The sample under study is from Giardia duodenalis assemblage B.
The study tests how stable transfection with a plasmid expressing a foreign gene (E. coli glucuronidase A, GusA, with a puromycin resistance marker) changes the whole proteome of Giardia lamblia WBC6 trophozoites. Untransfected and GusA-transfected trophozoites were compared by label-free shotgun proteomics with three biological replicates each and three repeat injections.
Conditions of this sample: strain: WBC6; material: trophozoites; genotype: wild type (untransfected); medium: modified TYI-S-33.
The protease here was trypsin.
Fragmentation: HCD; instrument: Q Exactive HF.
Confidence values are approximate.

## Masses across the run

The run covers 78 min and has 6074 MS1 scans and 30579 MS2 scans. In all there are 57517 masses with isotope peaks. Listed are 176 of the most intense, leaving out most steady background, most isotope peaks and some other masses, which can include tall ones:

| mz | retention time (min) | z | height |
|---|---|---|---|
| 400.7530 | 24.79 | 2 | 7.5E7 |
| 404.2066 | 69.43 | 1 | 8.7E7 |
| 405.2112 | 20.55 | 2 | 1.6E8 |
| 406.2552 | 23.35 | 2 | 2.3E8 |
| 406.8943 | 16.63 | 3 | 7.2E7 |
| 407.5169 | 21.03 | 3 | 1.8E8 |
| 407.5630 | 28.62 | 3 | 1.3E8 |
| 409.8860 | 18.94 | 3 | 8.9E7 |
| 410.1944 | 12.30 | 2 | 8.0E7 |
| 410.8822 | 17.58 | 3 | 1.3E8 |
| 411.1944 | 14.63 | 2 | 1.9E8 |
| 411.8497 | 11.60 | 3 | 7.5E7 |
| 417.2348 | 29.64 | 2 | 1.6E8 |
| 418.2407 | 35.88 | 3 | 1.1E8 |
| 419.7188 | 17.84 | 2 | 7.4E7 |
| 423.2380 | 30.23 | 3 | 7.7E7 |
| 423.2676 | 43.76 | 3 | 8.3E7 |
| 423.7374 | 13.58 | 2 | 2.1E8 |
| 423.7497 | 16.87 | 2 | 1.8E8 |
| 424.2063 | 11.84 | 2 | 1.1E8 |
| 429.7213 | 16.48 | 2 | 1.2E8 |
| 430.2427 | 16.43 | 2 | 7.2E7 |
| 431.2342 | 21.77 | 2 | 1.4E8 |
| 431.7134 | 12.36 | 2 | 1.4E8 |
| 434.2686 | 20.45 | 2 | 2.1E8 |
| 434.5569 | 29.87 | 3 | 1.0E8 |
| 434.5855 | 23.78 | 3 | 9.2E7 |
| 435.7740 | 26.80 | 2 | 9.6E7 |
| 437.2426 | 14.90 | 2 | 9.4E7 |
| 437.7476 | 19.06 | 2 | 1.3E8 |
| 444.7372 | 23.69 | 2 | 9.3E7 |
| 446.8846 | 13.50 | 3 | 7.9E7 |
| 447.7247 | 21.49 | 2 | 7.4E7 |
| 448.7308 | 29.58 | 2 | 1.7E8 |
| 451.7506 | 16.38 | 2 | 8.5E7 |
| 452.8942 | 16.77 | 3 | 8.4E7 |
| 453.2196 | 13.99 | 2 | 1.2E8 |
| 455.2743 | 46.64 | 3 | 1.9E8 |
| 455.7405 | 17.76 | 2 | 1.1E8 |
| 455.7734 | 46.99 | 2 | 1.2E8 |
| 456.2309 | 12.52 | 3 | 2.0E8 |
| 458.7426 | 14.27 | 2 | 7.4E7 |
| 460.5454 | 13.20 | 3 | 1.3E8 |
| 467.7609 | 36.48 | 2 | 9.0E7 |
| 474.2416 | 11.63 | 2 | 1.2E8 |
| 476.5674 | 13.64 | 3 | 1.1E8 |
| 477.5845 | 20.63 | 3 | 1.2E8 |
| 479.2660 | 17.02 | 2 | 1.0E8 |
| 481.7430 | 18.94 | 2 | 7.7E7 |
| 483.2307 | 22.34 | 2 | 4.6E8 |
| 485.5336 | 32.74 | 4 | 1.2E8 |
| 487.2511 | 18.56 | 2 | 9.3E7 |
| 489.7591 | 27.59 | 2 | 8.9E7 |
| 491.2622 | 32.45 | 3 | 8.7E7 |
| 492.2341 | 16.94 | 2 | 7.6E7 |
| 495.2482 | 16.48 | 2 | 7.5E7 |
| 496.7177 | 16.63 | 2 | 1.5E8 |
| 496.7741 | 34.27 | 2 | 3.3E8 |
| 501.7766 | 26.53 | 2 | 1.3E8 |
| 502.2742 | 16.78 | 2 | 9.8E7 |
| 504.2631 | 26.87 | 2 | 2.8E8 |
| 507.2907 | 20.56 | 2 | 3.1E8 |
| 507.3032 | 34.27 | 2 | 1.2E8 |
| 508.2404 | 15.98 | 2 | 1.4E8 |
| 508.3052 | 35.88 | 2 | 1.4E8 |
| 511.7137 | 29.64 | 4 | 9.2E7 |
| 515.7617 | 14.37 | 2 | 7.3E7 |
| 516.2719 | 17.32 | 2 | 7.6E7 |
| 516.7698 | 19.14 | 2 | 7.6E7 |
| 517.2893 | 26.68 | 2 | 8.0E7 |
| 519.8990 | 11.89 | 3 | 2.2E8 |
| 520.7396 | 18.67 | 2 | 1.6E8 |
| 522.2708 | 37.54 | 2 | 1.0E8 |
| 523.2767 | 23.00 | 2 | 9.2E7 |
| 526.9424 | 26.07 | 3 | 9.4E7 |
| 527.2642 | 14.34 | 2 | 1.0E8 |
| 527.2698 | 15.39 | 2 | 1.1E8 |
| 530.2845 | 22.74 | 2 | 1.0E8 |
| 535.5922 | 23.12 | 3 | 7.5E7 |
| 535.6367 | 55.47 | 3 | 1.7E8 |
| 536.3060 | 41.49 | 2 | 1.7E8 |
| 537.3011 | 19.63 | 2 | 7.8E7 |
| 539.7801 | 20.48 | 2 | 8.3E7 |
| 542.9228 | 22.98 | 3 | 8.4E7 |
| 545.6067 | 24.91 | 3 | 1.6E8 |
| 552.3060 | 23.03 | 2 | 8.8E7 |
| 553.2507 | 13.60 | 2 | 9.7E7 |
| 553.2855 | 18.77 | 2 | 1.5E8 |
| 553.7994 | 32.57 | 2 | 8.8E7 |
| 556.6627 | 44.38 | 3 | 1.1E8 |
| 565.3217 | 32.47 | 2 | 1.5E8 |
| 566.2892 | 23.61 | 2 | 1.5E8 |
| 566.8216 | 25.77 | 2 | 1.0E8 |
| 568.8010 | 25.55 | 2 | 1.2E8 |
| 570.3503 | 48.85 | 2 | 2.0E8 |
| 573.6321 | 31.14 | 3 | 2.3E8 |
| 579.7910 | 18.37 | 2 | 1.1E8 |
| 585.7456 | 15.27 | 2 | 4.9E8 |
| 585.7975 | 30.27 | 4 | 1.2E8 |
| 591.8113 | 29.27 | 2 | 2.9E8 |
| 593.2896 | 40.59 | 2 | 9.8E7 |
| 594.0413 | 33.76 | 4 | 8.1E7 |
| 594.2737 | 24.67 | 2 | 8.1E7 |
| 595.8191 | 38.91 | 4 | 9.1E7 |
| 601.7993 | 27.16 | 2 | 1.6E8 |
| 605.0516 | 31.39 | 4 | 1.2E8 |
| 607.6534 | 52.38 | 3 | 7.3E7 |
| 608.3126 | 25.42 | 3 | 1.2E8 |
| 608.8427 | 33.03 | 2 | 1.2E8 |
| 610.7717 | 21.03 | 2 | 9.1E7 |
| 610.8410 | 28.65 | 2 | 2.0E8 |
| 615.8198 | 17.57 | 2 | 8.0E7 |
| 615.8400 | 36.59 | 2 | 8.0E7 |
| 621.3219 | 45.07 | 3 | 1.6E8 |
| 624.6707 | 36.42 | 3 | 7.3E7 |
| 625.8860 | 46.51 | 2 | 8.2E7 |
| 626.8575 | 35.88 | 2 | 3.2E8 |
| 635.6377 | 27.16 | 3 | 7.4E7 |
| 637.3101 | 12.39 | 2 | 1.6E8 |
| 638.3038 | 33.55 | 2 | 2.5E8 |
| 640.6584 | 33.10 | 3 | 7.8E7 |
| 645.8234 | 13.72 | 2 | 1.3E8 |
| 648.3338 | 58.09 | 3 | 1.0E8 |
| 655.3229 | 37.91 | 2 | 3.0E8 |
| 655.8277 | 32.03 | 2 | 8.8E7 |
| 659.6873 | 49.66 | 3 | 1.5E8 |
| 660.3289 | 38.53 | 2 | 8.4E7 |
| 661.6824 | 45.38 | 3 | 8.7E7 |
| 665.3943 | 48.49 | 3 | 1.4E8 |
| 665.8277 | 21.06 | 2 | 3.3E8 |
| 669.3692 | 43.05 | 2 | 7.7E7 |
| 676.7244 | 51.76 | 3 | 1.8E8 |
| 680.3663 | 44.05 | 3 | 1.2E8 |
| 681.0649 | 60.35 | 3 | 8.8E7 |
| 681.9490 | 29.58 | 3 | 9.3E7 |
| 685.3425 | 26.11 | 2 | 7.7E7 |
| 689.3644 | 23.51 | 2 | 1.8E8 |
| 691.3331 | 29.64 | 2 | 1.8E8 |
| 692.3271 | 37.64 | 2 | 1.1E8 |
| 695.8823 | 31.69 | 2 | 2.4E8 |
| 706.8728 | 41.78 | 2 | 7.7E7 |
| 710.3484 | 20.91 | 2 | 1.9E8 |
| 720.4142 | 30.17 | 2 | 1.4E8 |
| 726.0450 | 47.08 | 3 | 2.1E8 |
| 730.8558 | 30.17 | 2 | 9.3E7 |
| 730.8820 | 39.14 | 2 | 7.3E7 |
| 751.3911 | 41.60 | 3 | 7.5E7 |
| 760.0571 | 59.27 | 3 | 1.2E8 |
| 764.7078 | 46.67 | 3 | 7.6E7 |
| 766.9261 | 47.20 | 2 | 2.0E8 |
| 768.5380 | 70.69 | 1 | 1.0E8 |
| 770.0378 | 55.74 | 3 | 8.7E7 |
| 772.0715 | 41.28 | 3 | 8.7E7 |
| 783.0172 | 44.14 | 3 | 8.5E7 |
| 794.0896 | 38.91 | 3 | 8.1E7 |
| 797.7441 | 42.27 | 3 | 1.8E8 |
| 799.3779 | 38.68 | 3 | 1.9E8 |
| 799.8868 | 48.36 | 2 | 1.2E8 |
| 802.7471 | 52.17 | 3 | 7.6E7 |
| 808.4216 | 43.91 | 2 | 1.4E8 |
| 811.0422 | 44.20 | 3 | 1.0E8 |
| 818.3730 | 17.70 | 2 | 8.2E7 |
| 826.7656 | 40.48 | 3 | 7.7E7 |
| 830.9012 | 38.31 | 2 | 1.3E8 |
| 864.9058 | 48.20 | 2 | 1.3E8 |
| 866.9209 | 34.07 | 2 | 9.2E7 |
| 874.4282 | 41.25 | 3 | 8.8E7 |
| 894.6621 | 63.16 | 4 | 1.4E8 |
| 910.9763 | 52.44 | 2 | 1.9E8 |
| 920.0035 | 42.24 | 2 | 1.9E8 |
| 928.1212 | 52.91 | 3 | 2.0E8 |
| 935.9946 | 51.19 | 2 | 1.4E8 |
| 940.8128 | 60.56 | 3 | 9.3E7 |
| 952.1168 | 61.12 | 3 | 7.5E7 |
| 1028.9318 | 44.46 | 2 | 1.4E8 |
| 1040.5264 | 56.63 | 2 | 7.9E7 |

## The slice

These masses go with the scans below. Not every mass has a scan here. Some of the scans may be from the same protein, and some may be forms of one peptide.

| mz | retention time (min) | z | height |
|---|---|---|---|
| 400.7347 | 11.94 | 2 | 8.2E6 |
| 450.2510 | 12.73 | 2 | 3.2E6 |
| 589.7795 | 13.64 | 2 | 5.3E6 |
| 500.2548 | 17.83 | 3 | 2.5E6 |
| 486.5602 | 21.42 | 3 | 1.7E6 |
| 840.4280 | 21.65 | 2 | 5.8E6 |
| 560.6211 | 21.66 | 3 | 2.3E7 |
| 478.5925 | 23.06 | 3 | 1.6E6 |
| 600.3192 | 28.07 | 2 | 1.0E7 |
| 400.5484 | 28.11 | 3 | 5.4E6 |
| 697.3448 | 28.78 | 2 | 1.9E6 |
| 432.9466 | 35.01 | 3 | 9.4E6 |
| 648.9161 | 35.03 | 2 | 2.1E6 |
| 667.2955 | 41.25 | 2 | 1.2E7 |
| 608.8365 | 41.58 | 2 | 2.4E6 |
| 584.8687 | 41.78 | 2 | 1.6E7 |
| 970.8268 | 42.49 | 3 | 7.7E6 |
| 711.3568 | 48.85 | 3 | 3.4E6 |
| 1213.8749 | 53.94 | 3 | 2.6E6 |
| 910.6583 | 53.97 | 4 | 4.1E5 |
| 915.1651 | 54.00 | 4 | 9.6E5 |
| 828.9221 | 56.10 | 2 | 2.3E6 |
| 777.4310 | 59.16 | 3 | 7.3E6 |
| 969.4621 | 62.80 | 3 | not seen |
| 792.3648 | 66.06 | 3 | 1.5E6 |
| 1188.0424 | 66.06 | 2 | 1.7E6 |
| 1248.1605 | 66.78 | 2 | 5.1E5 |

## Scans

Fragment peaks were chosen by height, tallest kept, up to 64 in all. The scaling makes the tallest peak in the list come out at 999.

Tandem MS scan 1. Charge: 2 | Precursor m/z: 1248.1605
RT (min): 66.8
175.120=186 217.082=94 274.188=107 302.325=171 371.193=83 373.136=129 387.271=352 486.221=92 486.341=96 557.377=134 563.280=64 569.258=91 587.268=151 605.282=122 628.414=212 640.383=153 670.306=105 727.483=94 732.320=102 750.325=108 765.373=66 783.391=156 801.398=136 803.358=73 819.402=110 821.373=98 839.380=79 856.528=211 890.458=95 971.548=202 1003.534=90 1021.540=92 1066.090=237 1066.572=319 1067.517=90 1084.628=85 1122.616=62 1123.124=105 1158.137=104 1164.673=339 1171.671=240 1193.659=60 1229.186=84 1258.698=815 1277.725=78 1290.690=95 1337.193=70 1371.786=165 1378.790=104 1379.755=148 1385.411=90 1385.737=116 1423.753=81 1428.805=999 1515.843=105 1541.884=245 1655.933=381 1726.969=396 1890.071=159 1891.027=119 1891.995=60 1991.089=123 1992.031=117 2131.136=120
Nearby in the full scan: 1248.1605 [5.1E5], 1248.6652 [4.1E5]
First choice: DTSSLTYANLGISSIDEVAAVIVR isolated at M+1 - confident
Peak labels: {"y1": 175.12, "y2": 274.19, "y3": 387.27, "y4": 486.34, "y5": 557.38, "y6": 628.41, "y7": 727.48, "y8": 856.53, "y9": 971.55, "y10": 1084.63, "y11": 1171.67, "y12": 1258.70, "y13": 1371.79, "y14": 1428.81, "y15": 1541.88, "y16": 1655.93, "y17": 1726.97, "y19": 1991.09, "b2": 217.08, "b6": 605.28, "b8": 839.38, "b4-H2O": 373.14, "b5-H2O": 486.22, "b6-H2O": 587.27, "b7-H2O": 750.33, "b8-H2O": 821.37, "internal EVAA": 371.19}

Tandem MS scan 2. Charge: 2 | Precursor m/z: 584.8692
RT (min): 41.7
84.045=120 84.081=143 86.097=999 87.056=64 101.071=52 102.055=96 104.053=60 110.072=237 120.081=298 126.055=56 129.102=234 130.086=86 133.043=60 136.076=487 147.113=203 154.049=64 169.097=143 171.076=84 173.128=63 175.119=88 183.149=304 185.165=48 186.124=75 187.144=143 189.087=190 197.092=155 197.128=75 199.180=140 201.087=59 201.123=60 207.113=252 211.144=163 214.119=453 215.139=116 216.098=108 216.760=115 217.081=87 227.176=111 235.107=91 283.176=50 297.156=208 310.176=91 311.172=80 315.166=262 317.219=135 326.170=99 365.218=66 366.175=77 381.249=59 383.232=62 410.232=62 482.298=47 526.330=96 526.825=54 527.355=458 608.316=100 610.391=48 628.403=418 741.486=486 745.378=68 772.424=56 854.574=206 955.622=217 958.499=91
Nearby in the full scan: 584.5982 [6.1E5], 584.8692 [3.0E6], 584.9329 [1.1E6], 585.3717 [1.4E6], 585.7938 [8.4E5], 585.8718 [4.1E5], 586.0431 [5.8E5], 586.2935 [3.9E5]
First choice: VNTLITPLGLK - confident
Protein: LSU ribosomal protein L23P (QR46_3221, A0A132NRZ2)
Peak labels: {"y1": 147.11, "y3": 317.22, "y5": 527.36, "y6": 628.40, "y7": 741.49, "y8": 854.57, "y9": 955.62, "b2": 214.12, "b3": 315.17, "y1-H2O": 129.10, "y1-NH3": 130.09, "y6-H2O": 610.39, "y10-H2O^2+": 526.33, "y10-NH3^2+": 526.83, "b2-NH3": 197.09, "b3-H2O": 297.16, "a2": 186.12, "internal PL-CO": 183.15, "internal TL-CO": 187.14, "internal TL-H2O": 197.13, "internal LI-CO": 199.18, "internal PL": 211.14, "internal TL": 215.14, "internal NT": 216.10, "internal LI": 227.18, "internal PLGL": 381.25, "imm(K-NH3)": 84.08, "imm(L/I)": 86.10, "imm(N)": 87.06}

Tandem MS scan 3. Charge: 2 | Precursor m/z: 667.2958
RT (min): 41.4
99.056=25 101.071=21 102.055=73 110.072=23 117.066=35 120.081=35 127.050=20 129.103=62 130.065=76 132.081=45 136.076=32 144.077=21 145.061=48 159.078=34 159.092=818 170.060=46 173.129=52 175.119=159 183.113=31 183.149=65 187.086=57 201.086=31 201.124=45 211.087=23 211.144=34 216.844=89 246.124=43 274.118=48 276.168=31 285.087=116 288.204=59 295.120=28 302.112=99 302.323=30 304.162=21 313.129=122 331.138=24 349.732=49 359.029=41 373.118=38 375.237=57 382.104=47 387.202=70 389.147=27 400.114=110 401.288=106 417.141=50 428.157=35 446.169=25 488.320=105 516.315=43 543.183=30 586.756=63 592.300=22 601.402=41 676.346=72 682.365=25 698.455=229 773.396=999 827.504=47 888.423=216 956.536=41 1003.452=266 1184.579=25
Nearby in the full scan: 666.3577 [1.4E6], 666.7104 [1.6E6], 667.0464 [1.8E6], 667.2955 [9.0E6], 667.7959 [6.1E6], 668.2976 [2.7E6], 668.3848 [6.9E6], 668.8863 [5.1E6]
First choice: GSWDDPC[Carbamidomethyl]DLLR - confident
Protein: LSU ribosomal protein L23P (QR46_3221, A0A132NRZ2)
Peak labels: {"y1": 175.12, "y2": 288.20, "y3": 401.29, "y4": 516.32, "y5": 676.35, "y6": 773.40, "y6^2+": 387.20, "y7": 888.42, "y8": 1003.45, "b2": 145.06, "b3": 331.14, "b4": 446.17, "y9-NH3^2+": 586.76, "b2-H2O": 127.05, "b3-H2O": 313.13, "b4-H2O": 428.16, "b5-H2O": 543.18, "a2": 117.07, "internal SW-CO": 246.12, "internal SW": 274.12, "internal WD": 302.11, "internal DPC[Carbamidomethyl]": 373.12, "internal SWD": 389.15, "internal WDD": 417.14, "imm(W)": 159.09}

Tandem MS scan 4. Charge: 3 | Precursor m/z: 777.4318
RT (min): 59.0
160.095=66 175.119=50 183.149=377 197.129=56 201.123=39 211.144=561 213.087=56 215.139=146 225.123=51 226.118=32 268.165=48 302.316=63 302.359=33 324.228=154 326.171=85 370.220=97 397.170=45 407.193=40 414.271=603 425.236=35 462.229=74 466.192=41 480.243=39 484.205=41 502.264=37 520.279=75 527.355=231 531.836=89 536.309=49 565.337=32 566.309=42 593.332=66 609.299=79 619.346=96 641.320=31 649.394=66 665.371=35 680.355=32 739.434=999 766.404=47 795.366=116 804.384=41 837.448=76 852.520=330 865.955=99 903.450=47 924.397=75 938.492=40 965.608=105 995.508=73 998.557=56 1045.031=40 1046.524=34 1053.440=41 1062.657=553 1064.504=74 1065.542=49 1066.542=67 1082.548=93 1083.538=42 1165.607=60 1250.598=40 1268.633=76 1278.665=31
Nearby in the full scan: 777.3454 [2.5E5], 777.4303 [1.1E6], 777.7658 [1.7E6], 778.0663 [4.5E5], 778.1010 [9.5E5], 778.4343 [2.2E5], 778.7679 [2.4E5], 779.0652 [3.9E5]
First choice: YDKIVFATGSWPIIPDIPGIK - confident
Peak labels: {"y4": 414.27, "y5": 527.36, "y7": 739.43, "y7^2+": 370.22, "y8": 852.52, "y9": 965.61, "y10": 1062.66, "y10^2+": 531.84, "b3": 407.19, "b4": 520.28, "b5": 619.35, "b6": 766.40, "b7": 837.45, "b8": 938.49, "b9": 995.51, "b10": 1082.55, "b11": 1268.63, "b4-H2O": 502.26, "b10-NH3": 1065.54, "internal PI-CO": 183.15, "internal PI": 211.14, "internal PD": 213.09, "internal IPG": 268.17, "internal PII": 324.23, "internal IPD": 326.17, "internal PDIPG": 480.24, "internal PIIPD": 536.31, "internal PDIPGI": 593.33, "internal PIIPDI": 649.39}
Likely co-fragmented peptide: AFVHWYVGEGMEEGEFSEAR/3 at m/z 777.34, with y1 175.12, y4 462.23, y5 609.30, b5 641.32, y7 795.37, b6 804.38, b7 903.45

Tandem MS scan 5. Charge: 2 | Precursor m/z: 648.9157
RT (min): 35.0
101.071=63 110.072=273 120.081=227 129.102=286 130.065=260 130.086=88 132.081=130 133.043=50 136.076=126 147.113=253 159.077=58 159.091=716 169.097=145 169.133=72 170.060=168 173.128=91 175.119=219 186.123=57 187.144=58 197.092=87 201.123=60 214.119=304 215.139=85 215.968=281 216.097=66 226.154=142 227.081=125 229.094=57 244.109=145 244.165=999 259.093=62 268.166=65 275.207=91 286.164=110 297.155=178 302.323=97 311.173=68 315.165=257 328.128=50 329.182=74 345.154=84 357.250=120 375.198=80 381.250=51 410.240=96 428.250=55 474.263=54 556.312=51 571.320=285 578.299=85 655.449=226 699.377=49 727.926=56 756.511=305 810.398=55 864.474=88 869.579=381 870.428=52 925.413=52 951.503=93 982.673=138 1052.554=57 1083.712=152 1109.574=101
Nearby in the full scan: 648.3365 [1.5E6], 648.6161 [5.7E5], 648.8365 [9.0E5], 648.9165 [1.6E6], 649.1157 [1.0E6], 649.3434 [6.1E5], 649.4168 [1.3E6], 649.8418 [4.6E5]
Against scan 2, this peptide measures about 128.09 Da heavier. Shared peaks include that scan's b2, b3 and y1. Shifted by that mass: that scan's y5 to 655.45 (y6 here), y7 to 869.58 (y8 here), y8 to 982.67 (y9 here), y9 to 1083.71 (y10 here).
First choice: VNTLITPLGLKK - confident
Protein: LSU ribosomal protein L23P (QR46_3221, A0A132NRZ2)
Peak labels: {"y1": 147.11, "y2": 275.21, "y6": 655.45, "y8": 869.58, "y9": 982.67, "y10": 1083.71, "b2": 214.12, "b3": 315.17, "b4": 428.25, "y1-H2O": 129.10, "y1-NH3": 130.09, "b2-NH3": 197.09, "b3-H2O": 297.16, "b4-H2O": 410.24, "a2": 186.12, "internal PLG": 268.17, "internal NTL-H2O": 311.17, "internal NTL": 329.18, "internal PLGL": 381.25}

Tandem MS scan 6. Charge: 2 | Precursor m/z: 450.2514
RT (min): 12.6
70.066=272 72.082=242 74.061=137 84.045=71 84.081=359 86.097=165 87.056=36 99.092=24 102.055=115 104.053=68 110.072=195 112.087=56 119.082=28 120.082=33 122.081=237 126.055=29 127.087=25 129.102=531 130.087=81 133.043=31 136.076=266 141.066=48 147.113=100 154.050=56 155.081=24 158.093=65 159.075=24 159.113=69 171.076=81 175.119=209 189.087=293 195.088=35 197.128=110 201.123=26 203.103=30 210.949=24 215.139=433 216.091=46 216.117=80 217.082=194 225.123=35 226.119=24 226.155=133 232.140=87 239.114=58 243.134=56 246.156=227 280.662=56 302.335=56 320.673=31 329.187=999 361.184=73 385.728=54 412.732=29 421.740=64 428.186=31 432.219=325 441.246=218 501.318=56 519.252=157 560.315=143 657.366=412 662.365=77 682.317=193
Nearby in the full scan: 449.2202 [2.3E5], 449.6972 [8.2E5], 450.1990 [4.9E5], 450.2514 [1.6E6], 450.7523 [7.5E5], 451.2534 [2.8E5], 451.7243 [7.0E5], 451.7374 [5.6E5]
First choice: ELPKAEGR - confident
Peak labels: {"y1": 175.12, "y2": 232.14, "y3": 361.18, "y4": 432.22, "y5": 560.32, "y5^2+": 280.66, "y6": 657.37, "y6^2+": 329.19, "y7^2+": 385.73, "b2": 243.13, "y1-NH3": 158.09, "y6-NH3^2+": 320.67, "b2-H2O": 225.12, "a1": 102.06, "a2": 215.14, "precursor-H2O^2+": 441.25, "internal PK": 226.16, "imm(P)": 70.07, "imm(E-H2O)": 84.05, "imm(K-NH3)": 84.08, "imm(L/I)": 86.10, "imm(R-NH3)": 112.09}

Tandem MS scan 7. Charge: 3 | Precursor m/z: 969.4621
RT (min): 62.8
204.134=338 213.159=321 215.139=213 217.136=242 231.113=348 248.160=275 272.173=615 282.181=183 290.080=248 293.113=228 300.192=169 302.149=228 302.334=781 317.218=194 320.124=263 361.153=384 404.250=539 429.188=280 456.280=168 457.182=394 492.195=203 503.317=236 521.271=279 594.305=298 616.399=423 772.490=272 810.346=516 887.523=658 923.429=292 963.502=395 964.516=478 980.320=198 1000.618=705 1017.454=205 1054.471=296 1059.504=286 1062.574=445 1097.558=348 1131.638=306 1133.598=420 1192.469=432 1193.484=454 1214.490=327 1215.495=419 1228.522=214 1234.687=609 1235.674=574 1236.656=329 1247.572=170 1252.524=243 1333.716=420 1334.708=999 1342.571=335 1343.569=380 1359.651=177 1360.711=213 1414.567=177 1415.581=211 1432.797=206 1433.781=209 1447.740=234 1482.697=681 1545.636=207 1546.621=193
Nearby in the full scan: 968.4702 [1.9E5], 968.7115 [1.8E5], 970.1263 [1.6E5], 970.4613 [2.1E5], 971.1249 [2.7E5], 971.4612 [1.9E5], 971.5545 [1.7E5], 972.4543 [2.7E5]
First choice: EC[Carbamidomethyl]NDDYKLDVYEQTMIDGVLVSLGK isolated at M+2 - confident
Peak labels: {"y2": 204.13, "y3": 317.22, "y4": 404.25, "y5": 503.32, "y6": 616.40, "y8": 772.49, "y9": 887.52, "y10": 1000.62, "y11": 1131.64, "b2": 290.08, "b10": 1252.52, "b11": 1415.58, "y3-NH3": 300.19, "internal QTM": 361.15, "internal KLDV": 456.28}

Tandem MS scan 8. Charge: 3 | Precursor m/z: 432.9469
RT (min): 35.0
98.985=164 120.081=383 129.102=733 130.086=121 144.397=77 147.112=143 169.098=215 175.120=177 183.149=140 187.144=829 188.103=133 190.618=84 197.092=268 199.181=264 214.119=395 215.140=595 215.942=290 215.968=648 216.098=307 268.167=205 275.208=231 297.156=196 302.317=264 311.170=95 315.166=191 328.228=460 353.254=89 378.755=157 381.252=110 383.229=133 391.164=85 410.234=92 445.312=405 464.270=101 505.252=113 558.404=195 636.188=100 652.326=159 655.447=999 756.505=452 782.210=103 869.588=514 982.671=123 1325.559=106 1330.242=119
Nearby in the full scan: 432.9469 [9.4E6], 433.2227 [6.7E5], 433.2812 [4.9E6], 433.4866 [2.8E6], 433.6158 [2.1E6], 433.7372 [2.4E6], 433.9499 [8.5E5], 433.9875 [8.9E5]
The same neutral mass as scan 5, in a different charge state and at about the same time. Recurring here: scan 5's b2, b3, y1, y2, y6, y8 and y9.
First choice: VNTLITPLGLKK - confident
Protein: LSU ribosomal protein L23P (QR46_3221, A0A132NRZ2)
Peak labels: {"y1": 147.11, "y2": 275.21, "y4": 445.31, "y5": 558.40, "y6": 655.45, "y6^2+": 328.23, "y7": 756.51, "y7^2+": 378.76, "y8": 869.59, "y9": 982.67, "b2": 214.12, "b3": 315.17, "y1-H2O": 129.10, "y1-NH3": 130.09, "b2-NH3": 197.09, "b3-H2O": 297.16, "b4-H2O": 410.23, "internal TL-CO": 187.14, "internal NT-CO": 188.10, "internal TL": 215.14, "internal NT": 216.10, "internal PLG": 268.17, "internal PLGL": 381.25}

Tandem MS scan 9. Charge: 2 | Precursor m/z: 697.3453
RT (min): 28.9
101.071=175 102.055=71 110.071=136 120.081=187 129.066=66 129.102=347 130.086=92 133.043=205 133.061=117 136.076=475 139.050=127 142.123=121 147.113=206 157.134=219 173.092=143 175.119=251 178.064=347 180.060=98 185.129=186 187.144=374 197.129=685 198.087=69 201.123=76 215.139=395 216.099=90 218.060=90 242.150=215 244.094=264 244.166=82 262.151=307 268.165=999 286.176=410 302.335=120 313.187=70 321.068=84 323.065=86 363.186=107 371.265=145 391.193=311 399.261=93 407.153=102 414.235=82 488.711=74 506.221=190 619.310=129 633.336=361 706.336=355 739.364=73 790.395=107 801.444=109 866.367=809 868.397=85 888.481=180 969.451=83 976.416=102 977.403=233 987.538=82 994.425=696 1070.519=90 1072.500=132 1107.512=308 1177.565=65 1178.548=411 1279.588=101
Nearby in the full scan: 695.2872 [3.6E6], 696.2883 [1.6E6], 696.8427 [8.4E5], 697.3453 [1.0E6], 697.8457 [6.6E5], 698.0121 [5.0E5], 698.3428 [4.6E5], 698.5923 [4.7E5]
First choice: ITALQC[Carbamidomethyl]SLDESR isolated at M+1 - confident
Peak labels: {"y1": 175.12, "y2": 262.15, "y3": 391.19, "y4": 506.22, "y5": 619.31, "y6": 706.34, "y7": 866.37, "y8": 994.43, "y9": 1107.51, "y10": 1178.55, "y11": 1279.59, "b2": 215.14, "b3": 286.18, "b4": 399.26, "y8-H2O": 976.42, "y8-NH3": 977.40, "y8-H2O^2+": 488.71, "b2-H2O": 197.13, "b3-H2O": 268.17, "a2": 187.14, "a4": 371.27, "internal AL-CO": 157.13, "internal TA": 173.09, "internal AL": 185.13, "internal SL": 201.12, "internal LQ": 242.15, "internal ALQ": 313.19, "internal TALQ": 414.24, "imm(Q)": 101.07, "imm(E)": 102.06, "imm(C(cam))": 133.04}

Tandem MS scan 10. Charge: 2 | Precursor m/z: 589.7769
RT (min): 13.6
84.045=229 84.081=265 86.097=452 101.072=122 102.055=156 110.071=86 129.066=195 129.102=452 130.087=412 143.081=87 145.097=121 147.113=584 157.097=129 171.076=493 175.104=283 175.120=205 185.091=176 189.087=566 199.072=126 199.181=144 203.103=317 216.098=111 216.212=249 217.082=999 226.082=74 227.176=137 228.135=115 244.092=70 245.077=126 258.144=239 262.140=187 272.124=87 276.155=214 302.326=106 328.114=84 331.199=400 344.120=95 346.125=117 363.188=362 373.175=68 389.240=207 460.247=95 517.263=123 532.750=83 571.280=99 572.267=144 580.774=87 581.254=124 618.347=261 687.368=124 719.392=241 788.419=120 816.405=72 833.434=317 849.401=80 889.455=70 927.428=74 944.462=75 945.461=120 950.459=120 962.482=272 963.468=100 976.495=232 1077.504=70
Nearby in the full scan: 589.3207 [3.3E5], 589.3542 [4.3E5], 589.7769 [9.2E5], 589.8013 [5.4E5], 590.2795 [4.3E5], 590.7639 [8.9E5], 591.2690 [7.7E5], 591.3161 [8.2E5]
First choice: TDENTTQIEK - probable
Protein: LSU ribosomal protein L23P (QR46_3221, A0A132NRZ2)
Peak labels: {"y1": 147.11, "y2": 276.16, "y3": 389.24, "y5": 618.35, "y6": 719.39, "y7": 833.43, "y8": 962.48, "y9": 1077.50, "b2": 217.08, "b3": 346.13, "y1-H2O": 129.10, "y1-NH3": 130.09, "y2-H2O": 258.14, "y7-NH3": 816.41, "y8-H2O": 944.46, "y8-NH3": 945.46, "b2-H2O": 199.07, "b3-H2O": 328.11, "a2": 189.09, "precursor-H2O^2+": 580.77, "internal TT-H2O": 185.09, "internal TT": 203.10, "internal NT": 216.10, "internal EN-H2O": 226.08, "internal EN": 244.09, "internal DE": 245.08, "imm(E-H2O)": 84.05, "imm(K-NH3)": 84.08, "imm(L/I)": 86.10, "imm(Q)": 101.07, "imm(E)": 102.06}

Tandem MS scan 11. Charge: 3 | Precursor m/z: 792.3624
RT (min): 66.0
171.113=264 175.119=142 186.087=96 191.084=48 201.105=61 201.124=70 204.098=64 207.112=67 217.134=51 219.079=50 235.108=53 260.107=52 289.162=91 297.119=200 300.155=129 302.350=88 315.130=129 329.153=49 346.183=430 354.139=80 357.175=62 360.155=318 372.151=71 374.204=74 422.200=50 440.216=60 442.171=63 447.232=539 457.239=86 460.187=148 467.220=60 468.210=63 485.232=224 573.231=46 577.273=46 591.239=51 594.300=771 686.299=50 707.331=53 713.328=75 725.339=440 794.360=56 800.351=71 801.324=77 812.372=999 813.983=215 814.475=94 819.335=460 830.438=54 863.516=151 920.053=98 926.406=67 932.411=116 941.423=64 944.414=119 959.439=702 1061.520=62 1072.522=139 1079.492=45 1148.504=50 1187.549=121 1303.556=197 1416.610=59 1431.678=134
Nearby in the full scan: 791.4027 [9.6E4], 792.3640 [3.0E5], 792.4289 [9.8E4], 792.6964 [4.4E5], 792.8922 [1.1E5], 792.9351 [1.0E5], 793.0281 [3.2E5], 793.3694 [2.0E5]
First choice: GIEGQPMSGSPFDIFSMFTGGGR - confident
Peak labels: {"y1": 175.12, "y3": 289.16, "y4": 346.18, "y5": 447.23, "y6": 594.30, "y7": 725.34, "y8": 812.37, "y9": 959.44, "y10": 1072.52, "y11": 1187.55, "y13": 1431.68, "b2": 171.11, "b3": 300.16, "b4": 357.18, "b5": 485.23, "b7": 713.33, "b10": 944.41, "b13": 1303.56, "y4-NH3": 329.15, "y6-NH3": 577.27, "y7-H2O": 707.33, "y8-H2O": 794.36, "y9-H2O": 941.42, "b5-H2O": 467.22, "b5-NH3": 468.21, "b10-H2O": 926.41, "a5": 457.24, "internal GQ": 186.09, "internal MS-CO": 191.08, "internal FS-CO": 207.11, "internal MS": 219.08, "internal FS": 235.11, "internal EGQ-H2O": 297.12, "internal EGQ": 315.13, "internal PFD": 360.16, "internal PMSGS": 460.19}

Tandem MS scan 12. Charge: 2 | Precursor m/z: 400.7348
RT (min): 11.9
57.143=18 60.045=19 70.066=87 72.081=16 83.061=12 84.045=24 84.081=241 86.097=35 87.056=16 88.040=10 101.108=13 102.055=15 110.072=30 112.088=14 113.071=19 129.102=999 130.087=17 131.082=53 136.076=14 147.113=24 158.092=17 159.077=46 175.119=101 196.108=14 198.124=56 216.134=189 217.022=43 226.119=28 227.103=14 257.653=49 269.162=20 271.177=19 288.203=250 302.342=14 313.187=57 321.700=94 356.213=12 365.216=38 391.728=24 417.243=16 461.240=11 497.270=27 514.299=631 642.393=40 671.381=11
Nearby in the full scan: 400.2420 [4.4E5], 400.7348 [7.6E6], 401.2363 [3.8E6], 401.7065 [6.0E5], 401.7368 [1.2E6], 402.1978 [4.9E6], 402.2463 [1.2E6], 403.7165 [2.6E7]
First choice: ASKPEIR - confident
Protein: LSU ribosomal protein L23P (QR46_3221, A0A132NRZ2)
Peak labels: {"y1": 175.12, "y2": 288.20, "y3": 417.24, "y4": 514.30, "y4^2+": 257.65, "y5": 642.39, "y5^2+": 321.70, "y6^2+": 365.22, "b2": 159.08, "y1-NH3": 158.09, "y2-NH3": 271.18, "y4-NH3": 497.27, "y5-NH3^2+": 313.19, "y6-H2O^2+": 356.21, "b3-H2O": 269.16, "a2": 131.08, "precursor-H2O^2+": 391.73, "internal SK-H2O": 198.12, "internal SK": 216.13, "internal PE": 227.10, "imm(S)": 60.05, "imm(P)": 70.07, "imm(E-H2O)": 84.05, "imm(K-NH3)": 84.08, "imm(L/I)": 86.10, "imm(K)": 101.11, "imm(E)": 102.06, "imm(R-NH3)": 112.09}

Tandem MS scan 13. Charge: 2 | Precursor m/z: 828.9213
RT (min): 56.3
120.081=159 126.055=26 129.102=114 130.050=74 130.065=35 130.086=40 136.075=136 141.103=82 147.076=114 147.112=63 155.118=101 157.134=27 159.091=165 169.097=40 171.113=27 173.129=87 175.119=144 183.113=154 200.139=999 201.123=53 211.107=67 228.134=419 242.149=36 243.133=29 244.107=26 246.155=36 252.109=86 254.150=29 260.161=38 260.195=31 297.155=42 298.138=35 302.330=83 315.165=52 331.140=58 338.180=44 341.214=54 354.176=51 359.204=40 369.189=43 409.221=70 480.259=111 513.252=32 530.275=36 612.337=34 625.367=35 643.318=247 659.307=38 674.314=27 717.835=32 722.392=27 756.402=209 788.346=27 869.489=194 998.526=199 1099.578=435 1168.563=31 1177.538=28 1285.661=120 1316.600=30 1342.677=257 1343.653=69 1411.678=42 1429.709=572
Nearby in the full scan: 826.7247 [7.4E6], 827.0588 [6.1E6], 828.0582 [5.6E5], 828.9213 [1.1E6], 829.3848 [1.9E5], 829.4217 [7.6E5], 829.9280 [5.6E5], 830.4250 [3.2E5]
First choice: NISGWTELIYAAYR - confident
Peak labels: {"y1": 175.12, "y2": 338.18, "y3": 409.22, "y4": 480.26, "y5": 643.32, "y6": 756.40, "y7": 869.49, "y8": 998.53, "y9": 1099.58, "y10": 1285.66, "y11": 1342.68, "y12": 1429.71, "b2": 228.13, "b3": 315.17, "b6": 659.31, "b7": 788.35, "y12-H2O": 1411.68, "b2-NH3": 211.11, "b3-H2O": 297.16, "b3-NH3": 298.14, "b4-H2O": 354.18, "a2": 200.14, "internal IS-CO": 173.13, "internal IS-H2O": 183.11, "internal IS": 201.12, "internal EL": 243.13, "internal GW": 244.11, "internal SGW": 331.14, "imm(Y)": 136.08, "imm(W)": 159.09}

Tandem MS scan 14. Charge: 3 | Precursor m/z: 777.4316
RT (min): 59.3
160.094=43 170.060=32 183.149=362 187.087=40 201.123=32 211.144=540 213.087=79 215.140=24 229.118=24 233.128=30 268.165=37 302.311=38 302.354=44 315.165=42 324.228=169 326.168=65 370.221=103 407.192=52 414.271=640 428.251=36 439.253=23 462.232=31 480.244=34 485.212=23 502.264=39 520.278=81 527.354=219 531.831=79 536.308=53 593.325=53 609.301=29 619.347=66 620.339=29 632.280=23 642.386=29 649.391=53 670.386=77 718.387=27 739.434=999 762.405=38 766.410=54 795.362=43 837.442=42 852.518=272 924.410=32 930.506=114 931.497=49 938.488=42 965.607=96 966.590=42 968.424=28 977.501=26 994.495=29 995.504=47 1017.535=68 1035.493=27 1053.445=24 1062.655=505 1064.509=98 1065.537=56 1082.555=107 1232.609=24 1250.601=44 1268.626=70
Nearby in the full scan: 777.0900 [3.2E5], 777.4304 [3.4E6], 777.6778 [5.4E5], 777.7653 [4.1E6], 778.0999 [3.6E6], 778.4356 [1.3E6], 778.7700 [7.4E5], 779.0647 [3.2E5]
Same precursor as scan 4 and at about the same time. The peaks in common include scan 4's y4, y5, y7, y7^2+, y8, y9, y10 and y10^2+.
First choice: YDKIVFATGSWPIIPDIPGIK - confident
Peak labels: {"y4": 414.27, "y5": 527.35, "y6": 642.39, "y7": 739.43, "y7^2+": 370.22, "y8": 852.52, "y9": 965.61, "y10": 1062.66, "y10^2+": 531.83, "b3": 407.19, "b4": 520.28, "b5": 619.35, "b6": 766.41, "b7": 837.44, "b8": 938.49, "b9": 995.50, "b10": 1082.56, "b11": 1268.63, "b4-H2O": 502.26, "b9-H2O": 977.50, "b10-NH3": 1065.54, "b11-H2O": 1250.60, "internal PI-CO": 183.15, "internal DI-CO": 201.12, "internal PI": 211.14, "internal PD": 213.09, "internal DI": 229.12, "internal IPG": 268.17, "internal PII": 324.23, "internal IPD": 326.17, "internal IIPD": 439.25, "internal PDIPG": 480.24, "internal PIIPD": 536.31, "internal PDIPGI": 593.33, "internal PIIPDI": 649.39}

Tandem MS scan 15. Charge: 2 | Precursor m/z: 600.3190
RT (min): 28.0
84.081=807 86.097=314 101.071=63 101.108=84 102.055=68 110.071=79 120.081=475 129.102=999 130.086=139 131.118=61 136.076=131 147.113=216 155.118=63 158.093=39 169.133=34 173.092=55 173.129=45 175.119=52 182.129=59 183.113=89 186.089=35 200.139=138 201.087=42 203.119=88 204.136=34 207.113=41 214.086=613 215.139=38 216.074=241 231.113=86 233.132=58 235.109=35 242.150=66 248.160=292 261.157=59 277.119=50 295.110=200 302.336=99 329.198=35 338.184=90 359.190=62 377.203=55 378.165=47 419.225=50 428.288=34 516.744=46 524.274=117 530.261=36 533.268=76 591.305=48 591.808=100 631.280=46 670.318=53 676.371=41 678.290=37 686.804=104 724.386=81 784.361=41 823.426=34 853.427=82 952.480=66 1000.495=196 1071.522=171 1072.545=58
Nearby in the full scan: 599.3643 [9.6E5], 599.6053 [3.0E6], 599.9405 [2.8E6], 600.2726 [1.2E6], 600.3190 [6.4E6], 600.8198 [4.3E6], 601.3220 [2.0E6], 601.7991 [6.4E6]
First choice: KAFETVFETK - confident
Protein: LSU ribosomal protein L23P (QR46_3221, A0A132NRZ2)
Peak labels: {"y1": 147.11, "y2": 248.16, "y3": 377.20, "y4": 524.27, "y6": 724.39, "y7": 853.43, "y8": 1000.50, "y9": 1071.52, "b2": 200.14, "b6": 676.37, "b7": 823.43, "b8": 952.48, "y1-H2O": 129.10, "y1-NH3": 130.09, "y3-H2O": 359.19, "b2-H2O": 182.13, "b2-NH3": 183.11, "b3-H2O": 329.20, "a1": 101.11, "precursor-H2O^2+": 591.31, "precursor-NH3^2+": 591.81, "internal FET": 378.17, "imm(K-NH3)": 84.08, "imm(E)": 102.06, "imm(F)": 120.08}

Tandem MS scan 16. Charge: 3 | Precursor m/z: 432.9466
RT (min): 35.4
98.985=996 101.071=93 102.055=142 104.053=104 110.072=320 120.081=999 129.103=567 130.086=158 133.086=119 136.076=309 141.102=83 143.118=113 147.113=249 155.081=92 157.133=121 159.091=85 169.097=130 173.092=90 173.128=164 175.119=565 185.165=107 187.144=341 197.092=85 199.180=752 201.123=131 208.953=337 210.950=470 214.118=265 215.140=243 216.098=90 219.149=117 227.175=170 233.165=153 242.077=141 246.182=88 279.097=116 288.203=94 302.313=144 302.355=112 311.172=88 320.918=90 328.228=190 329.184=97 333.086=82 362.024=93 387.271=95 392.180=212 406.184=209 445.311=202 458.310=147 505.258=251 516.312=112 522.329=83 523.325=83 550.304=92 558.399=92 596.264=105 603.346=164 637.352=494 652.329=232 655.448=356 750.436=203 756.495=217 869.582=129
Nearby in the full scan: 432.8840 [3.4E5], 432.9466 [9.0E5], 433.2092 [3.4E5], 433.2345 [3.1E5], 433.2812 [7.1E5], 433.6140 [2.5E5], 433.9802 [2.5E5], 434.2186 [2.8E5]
The same precursor as scan 8 and at about the same time. Recurring here: that scan's b2, y1, y4, y5, y6, y6^2+, y7 and y8.
First choice: VNTLITPLGLKK - probable
Protein: LSU ribosomal protein L23P (QR46_3221, A0A132NRZ2)
Peak labels: {"y1": 147.11, "y4": 445.31, "y5": 558.40, "y6": 655.45, "y6^2+": 328.23, "y7": 756.50, "y8": 869.58, "b2": 214.12, "y1-H2O": 129.10, "y1-NH3": 130.09, "b2-NH3": 197.09, "b5-H2O": 523.33}

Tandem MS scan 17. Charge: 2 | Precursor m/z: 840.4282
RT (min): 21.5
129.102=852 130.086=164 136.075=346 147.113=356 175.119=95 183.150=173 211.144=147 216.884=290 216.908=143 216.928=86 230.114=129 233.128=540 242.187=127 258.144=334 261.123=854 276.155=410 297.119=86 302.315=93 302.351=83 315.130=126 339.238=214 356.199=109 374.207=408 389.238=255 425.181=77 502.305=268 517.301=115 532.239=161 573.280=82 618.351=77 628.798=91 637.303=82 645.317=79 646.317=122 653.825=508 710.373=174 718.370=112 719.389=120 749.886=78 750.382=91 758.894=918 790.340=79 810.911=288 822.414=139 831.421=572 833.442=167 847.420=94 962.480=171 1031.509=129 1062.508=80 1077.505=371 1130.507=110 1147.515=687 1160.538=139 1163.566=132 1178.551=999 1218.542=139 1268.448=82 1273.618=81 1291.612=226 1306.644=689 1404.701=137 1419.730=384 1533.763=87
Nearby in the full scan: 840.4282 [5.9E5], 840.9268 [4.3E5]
Relative to scan 10, the neutral mass is about 501.30 Da heavier. Shared peaks include that scan's y1, y2, y3, y5, y6, y7, y8 and y9. Moved by the same mass: that scan's b2 to 718.37 (b6 here), b3 to 847.42 (b7 here).
First choice: YPIKTDENTTQIEK - confident
Protein: LSU ribosomal protein L23P (QR46_3221, A0A132NRZ2)
Peak labels: {"y1": 147.11, "y2": 276.16, "y3": 389.24, "y4": 517.30, "y5": 618.35, "y6": 719.39, "y7": 833.44, "y8": 962.48, "y9": 1077.51, "y10": 1178.55, "y11": 1306.64, "y11^2+": 653.83, "y12": 1419.73, "y12^2+": 710.37, "y13^2+": 758.89, "b2": 261.12, "b3": 374.21, "b4": 502.31, "b6": 718.37, "b7": 847.42, "b9": 1062.51, "b10": 1163.57, "b11": 1291.61, "b11^2+": 646.32, "b12": 1404.70, "b13": 1533.76, "y1-H2O": 129.10, "y1-NH3": 130.09, "y2-H2O": 258.14, "y10-H2O": 1160.54, "y11-NH3^2+": 645.32, "y13-H2O^2+": 749.89, "y13-NH3^2+": 750.38, "b3-H2O": 356.20, "b10-H2O^2+": 573.28, "b11-H2O": 1273.62, "b11-H2O^2+": 637.30, "a2": 233.13, "precursor-H2O^2+": 831.42, "internal PI-CO": 183.15, "internal PI": 211.14, "internal TQ": 230.11, "internal IK": 242.19, "internal PIK": 339.24, "imm(Y)": 136.08}

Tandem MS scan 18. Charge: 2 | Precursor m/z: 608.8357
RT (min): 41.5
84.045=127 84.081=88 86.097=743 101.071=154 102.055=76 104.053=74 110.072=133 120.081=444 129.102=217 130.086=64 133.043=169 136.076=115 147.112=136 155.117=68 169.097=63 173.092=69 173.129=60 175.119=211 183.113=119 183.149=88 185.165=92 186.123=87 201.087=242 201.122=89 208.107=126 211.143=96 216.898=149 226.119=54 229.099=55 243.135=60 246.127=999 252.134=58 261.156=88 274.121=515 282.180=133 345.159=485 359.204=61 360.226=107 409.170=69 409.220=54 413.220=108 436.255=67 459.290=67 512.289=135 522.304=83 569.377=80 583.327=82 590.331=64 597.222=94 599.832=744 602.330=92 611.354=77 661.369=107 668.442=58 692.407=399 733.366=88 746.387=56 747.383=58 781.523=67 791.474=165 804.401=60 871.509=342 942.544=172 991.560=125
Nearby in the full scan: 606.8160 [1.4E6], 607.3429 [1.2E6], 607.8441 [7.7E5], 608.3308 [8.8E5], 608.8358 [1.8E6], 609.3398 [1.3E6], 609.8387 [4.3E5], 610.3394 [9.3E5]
First choice: QPAEVGLLSFR - confident
Peak labels: {"y1": 175.12, "y3": 409.22, "y4": 522.30, "y6": 692.41, "y7": 791.47, "y9": 991.56, "b2": 226.12, "b2-H2O": 208.11, "b4-NH3": 409.17, "a1": 101.07, "precursor-H2O^2+": 599.83, "imm(E-H2O)": 84.05, "imm(L/I)": 86.10, "imm(E)": 102.06, "imm(F)": 120.08}

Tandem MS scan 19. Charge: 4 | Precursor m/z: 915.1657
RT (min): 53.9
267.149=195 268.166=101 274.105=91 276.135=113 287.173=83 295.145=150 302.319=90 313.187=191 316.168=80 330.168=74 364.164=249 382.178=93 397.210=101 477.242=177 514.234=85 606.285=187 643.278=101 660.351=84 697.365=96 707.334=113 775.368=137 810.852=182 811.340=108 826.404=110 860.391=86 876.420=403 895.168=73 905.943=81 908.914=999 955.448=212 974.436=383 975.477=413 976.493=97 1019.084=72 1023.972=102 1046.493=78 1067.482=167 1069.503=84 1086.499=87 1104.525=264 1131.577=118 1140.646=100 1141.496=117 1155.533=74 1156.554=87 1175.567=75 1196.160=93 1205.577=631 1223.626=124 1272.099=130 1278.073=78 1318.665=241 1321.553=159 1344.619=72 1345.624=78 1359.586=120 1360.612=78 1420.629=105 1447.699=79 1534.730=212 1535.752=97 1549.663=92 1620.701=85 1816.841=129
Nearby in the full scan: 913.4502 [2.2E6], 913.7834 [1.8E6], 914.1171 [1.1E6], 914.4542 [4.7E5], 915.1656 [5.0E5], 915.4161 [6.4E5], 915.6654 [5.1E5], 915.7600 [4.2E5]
First choice: QLAPTWEEM[Oxidation]SGEFSVMPVAEVDC[Carbamidomethyl]TTHTEIC[Carbamidomethyl]GK isolated at M+2 - probable
Peak labels: {"y3": 364.16, "y4": 477.24, "y5": 606.29, "y6": 707.33, "y9": 1046.49, "y11": 1321.55, "y12": 1420.63, "y13": 1549.66, "y14": 1620.70, "y14^2+": 810.85, "y15^2+": 860.39, "y16": 1816.84, "y16^2+": 908.91, "y17^2+": 974.44, "y18^2+": 1023.97, "y19^2+": 1067.48, "b3": 313.19, "b6": 697.37, "b7": 826.40, "b8": 955.45, "internal PVA": 268.17, "internal SGE": 274.11, "internal PVAE": 397.21}

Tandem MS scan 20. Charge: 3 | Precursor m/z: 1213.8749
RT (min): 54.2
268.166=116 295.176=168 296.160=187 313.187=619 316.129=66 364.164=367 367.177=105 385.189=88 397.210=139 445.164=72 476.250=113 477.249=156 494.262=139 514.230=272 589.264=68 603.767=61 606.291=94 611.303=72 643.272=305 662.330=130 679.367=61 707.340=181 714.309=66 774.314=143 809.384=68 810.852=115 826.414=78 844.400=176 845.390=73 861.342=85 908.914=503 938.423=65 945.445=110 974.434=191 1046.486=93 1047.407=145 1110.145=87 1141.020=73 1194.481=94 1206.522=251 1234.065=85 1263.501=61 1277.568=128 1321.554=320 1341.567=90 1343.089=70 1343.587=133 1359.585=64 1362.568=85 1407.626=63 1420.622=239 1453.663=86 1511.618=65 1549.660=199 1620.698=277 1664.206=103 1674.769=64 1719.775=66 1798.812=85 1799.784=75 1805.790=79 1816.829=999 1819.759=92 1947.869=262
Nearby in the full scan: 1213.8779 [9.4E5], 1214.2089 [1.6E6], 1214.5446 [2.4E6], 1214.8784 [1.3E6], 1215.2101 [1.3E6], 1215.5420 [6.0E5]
First choice: QLAPTWEEMSGEFSVMPVAEVDC[Carbamidomethyl]TTHTEIC[Carbamidomethyl]GK - confident
Peak labels: {"y3": 364.16, "y4": 477.25, "y5": 606.29, "y6": 707.34, "y7": 844.40, "y8": 945.45, "y9": 1046.49, "y10": 1206.52, "y10^2+": 603.77, "y11": 1321.55, "y12": 1420.62, "y13": 1549.66, "y14": 1620.70, "y14^2+": 810.85, "y15": 1719.78, "y16": 1816.83, "y16^2+": 908.91, "y17": 1947.87, "y17^2+": 974.43, "y20^2+": 1141.02, "y22^2+": 1234.07, "y23^2+": 1277.57, "y24^2+": 1343.09, "y25^2+": 1407.63, "y29^2+": 1664.21, "b3": 313.19, "b7": 826.41, "b12": 1359.59, "y5-NH3": 589.26, "y16-H2O": 1798.81, "y16-NH3": 1799.78, "b3-H2O": 295.18, "b3-NH3": 296.16, "b5-NH3": 494.26, "b7-NH3": 809.38, "b8-NH3": 938.42, "b12-H2O": 1341.57, "b16-H2O": 1805.79, "internal PVA": 268.17, "internal WE": 316.13, "internal PTW-H2O": 367.18, "internal PTW": 385.19, "internal PVAE": 397.21, "internal PTWE": 514.23, "internal PVAEVD": 611.30, "internal PTWEE": 643.27, "internal PTWEEM": 774.31, "y24^2+ 13C": 1343.59}

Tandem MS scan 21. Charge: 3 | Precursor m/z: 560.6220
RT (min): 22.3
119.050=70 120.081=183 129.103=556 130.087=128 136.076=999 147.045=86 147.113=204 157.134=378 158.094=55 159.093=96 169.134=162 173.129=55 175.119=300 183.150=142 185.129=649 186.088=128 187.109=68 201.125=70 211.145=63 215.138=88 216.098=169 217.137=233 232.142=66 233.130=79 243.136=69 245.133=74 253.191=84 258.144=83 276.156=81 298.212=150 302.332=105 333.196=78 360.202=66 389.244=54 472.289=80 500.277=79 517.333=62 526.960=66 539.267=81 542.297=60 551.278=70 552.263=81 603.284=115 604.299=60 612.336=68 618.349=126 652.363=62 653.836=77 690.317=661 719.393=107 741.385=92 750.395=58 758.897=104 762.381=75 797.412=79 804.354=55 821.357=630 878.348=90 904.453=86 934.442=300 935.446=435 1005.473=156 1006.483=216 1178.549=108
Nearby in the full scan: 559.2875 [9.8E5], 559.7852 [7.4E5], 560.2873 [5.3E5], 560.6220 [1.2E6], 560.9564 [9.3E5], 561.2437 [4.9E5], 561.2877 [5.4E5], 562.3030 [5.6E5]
Same neutral mass as scan 17, in a different charge state. Recurring here: scan 17's y1, y2, y3, y5, y6, y10, y11^2+ and y13^2+.
First choice: YPIKTDENTTQIEK - confident
Protein: LSU ribosomal protein L23P (QR46_3221, A0A132NRZ2)
Peak labels: {"y1": 147.11, "y2": 276.16, "y3": 389.24, "y5": 618.35, "y6": 719.39, "y6^2+": 360.20, "y9^2+": 539.27, "y10": 1178.55, "y11^2+": 653.84, "y13^2+": 758.90, "y1-H2O": 129.10, "y1-NH3": 130.09, "y2-H2O": 258.14, "y4-NH3": 500.28, "y13-NH3^2+": 750.40, "a2": 233.13, "imm(Y)": 136.08}
Likely co-fragmented peptide: IAIMSNENAR/2 at m/z 559.79, with y1 175.12, b2 185.13, b3 298.21, y5 603.28, y6 690.32, y7 821.36, y8 934.44

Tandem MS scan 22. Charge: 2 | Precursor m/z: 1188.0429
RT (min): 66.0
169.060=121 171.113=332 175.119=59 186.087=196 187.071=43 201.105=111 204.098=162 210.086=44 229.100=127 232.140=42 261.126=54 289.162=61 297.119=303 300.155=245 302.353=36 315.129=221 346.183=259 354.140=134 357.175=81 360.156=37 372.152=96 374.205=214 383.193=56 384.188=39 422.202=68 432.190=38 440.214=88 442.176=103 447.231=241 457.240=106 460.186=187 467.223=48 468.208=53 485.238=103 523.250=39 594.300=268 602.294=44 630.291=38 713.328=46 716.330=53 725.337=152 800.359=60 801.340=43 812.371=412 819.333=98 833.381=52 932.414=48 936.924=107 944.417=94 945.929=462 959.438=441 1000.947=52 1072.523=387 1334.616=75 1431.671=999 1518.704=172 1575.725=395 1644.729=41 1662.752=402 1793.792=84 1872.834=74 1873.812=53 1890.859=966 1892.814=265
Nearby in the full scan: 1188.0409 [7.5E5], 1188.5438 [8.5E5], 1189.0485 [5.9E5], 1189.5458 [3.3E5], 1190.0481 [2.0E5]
Same neutral mass as scan 11, at another charge and at about the same time. Recurring here: scan 11's y4, y5, y6, y7, y8, y9, y10 and y13.
First choice: GIEGQPMSGSPFDIFSMFTGGGR - confident
Peak labels: {"y1": 175.12, "y2": 232.14, "y3": 289.16, "y4": 346.18, "y5": 447.23, "y6": 594.30, "y7": 725.34, "y8": 812.37, "y9": 959.44, "y10": 1072.52, "y12": 1334.62, "y13": 1431.67, "y14": 1518.70, "y15": 1575.73, "y16": 1662.75, "y17": 1793.79, "y18": 1890.86, "y18^2+": 945.93, "b2": 171.11, "b3": 300.16, "b4": 357.18, "b5": 485.24, "b7": 713.33, "b8": 800.36, "b10": 944.42, "y18-H2O": 1872.83, "y18-NH3": 1873.81, "y18-H2O^2+": 936.92, "y19-H2O^2+": 1000.95, "b5-H2O": 467.22, "b5-NH3": 468.21, "a5": 457.24, "internal EG-H2O": 169.06, "internal GQ": 186.09, "internal EG": 187.07, "internal PM-CO": 201.11, "internal PM": 229.10, "internal EGQ-H2O": 297.12, "internal EGQ": 315.13, "internal PFD": 360.16, "internal PMSGS": 460.19}

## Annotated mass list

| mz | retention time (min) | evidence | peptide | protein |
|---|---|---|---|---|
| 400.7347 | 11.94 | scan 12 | ASKPEIR | LSU ribosomal protein L23P (A0A132NRZ2) |
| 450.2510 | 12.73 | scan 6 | ELPKAEGR | - |
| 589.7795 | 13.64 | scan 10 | TDENTTQIEK | LSU ribosomal protein L23P (A0A132NRZ2) |
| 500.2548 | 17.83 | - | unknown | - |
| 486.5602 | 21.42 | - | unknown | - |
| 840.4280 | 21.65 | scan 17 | YPIKTDENTTQIEK | LSU ribosomal protein L23P (A0A132NRZ2) |
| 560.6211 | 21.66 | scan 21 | YPIKTDENTTQIEK | LSU ribosomal protein L23P (A0A132NRZ2) |
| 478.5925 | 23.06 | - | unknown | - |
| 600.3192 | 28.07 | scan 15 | KAFETVFETK | LSU ribosomal protein L23P (A0A132NRZ2) |
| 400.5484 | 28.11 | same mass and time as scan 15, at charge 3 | KAFETVFETK | LSU ribosomal protein L23P (A0A132NRZ2) |
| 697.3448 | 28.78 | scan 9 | ITALQC[Carbamidomethyl]SLDESR isolated at M+1 | - |
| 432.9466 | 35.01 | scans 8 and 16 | VNTLITPLGLKK | LSU ribosomal protein L23P (A0A132NRZ2) |
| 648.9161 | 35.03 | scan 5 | VNTLITPLGLKK | LSU ribosomal protein L23P (A0A132NRZ2) |
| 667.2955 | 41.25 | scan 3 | GSWDDPC[Carbamidomethyl]DLLR | LSU ribosomal protein L23P (A0A132NRZ2) |
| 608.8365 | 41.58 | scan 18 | QPAEVGLLSFR | - |
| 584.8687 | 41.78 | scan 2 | VNTLITPLGLK | LSU ribosomal protein L23P (A0A132NRZ2) |
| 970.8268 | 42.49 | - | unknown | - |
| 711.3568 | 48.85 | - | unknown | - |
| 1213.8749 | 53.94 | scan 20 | QLAPTWEEMSGEFSVMPVAEVDC[Carbamidomethyl]TTHTEIC[Carbamidomethyl]GK | - |
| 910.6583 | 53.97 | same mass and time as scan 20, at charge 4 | QLAPTWEEMSGEFSVMPVAEVDC[Carbamidomethyl]TTHTEIC[Carbamidomethyl]GK | - |
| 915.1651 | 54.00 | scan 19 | QLAPTWEEM[Oxidation]SGEFSVMPVAEVDC[Carbamidomethyl]TTHTEIC[Carbamidomethyl]GK isolated at M+2 | - |
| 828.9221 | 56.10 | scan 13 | NISGWTELIYAAYR | - |
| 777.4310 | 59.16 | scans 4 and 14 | YDKIVFATGSWPIIPDIPGIK | - |
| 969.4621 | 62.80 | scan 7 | EC[Carbamidomethyl]NDDYKLDVYEQTMIDGVLVSLGK isolated at M+2 | - |
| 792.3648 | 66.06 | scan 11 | GIEGQPMSGSPFDIFSMFTGGGR | - |
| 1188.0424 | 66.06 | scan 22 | GIEGQPMSGSPFDIFSMFTGGGR | - |
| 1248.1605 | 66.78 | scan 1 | DTSSLTYANLGISSIDEVAAVIVR isolated at M+1 | - |

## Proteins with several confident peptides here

- Scans 2, 3, 5, 8, 10, 12, 15, 16, 17 and 21: 7 peptides of LSU ribosomal protein L23P (QR46_3221, A0A132NRZ2). These scans cover residues 53-77, 89-105 and 109-120 of its 141 residues.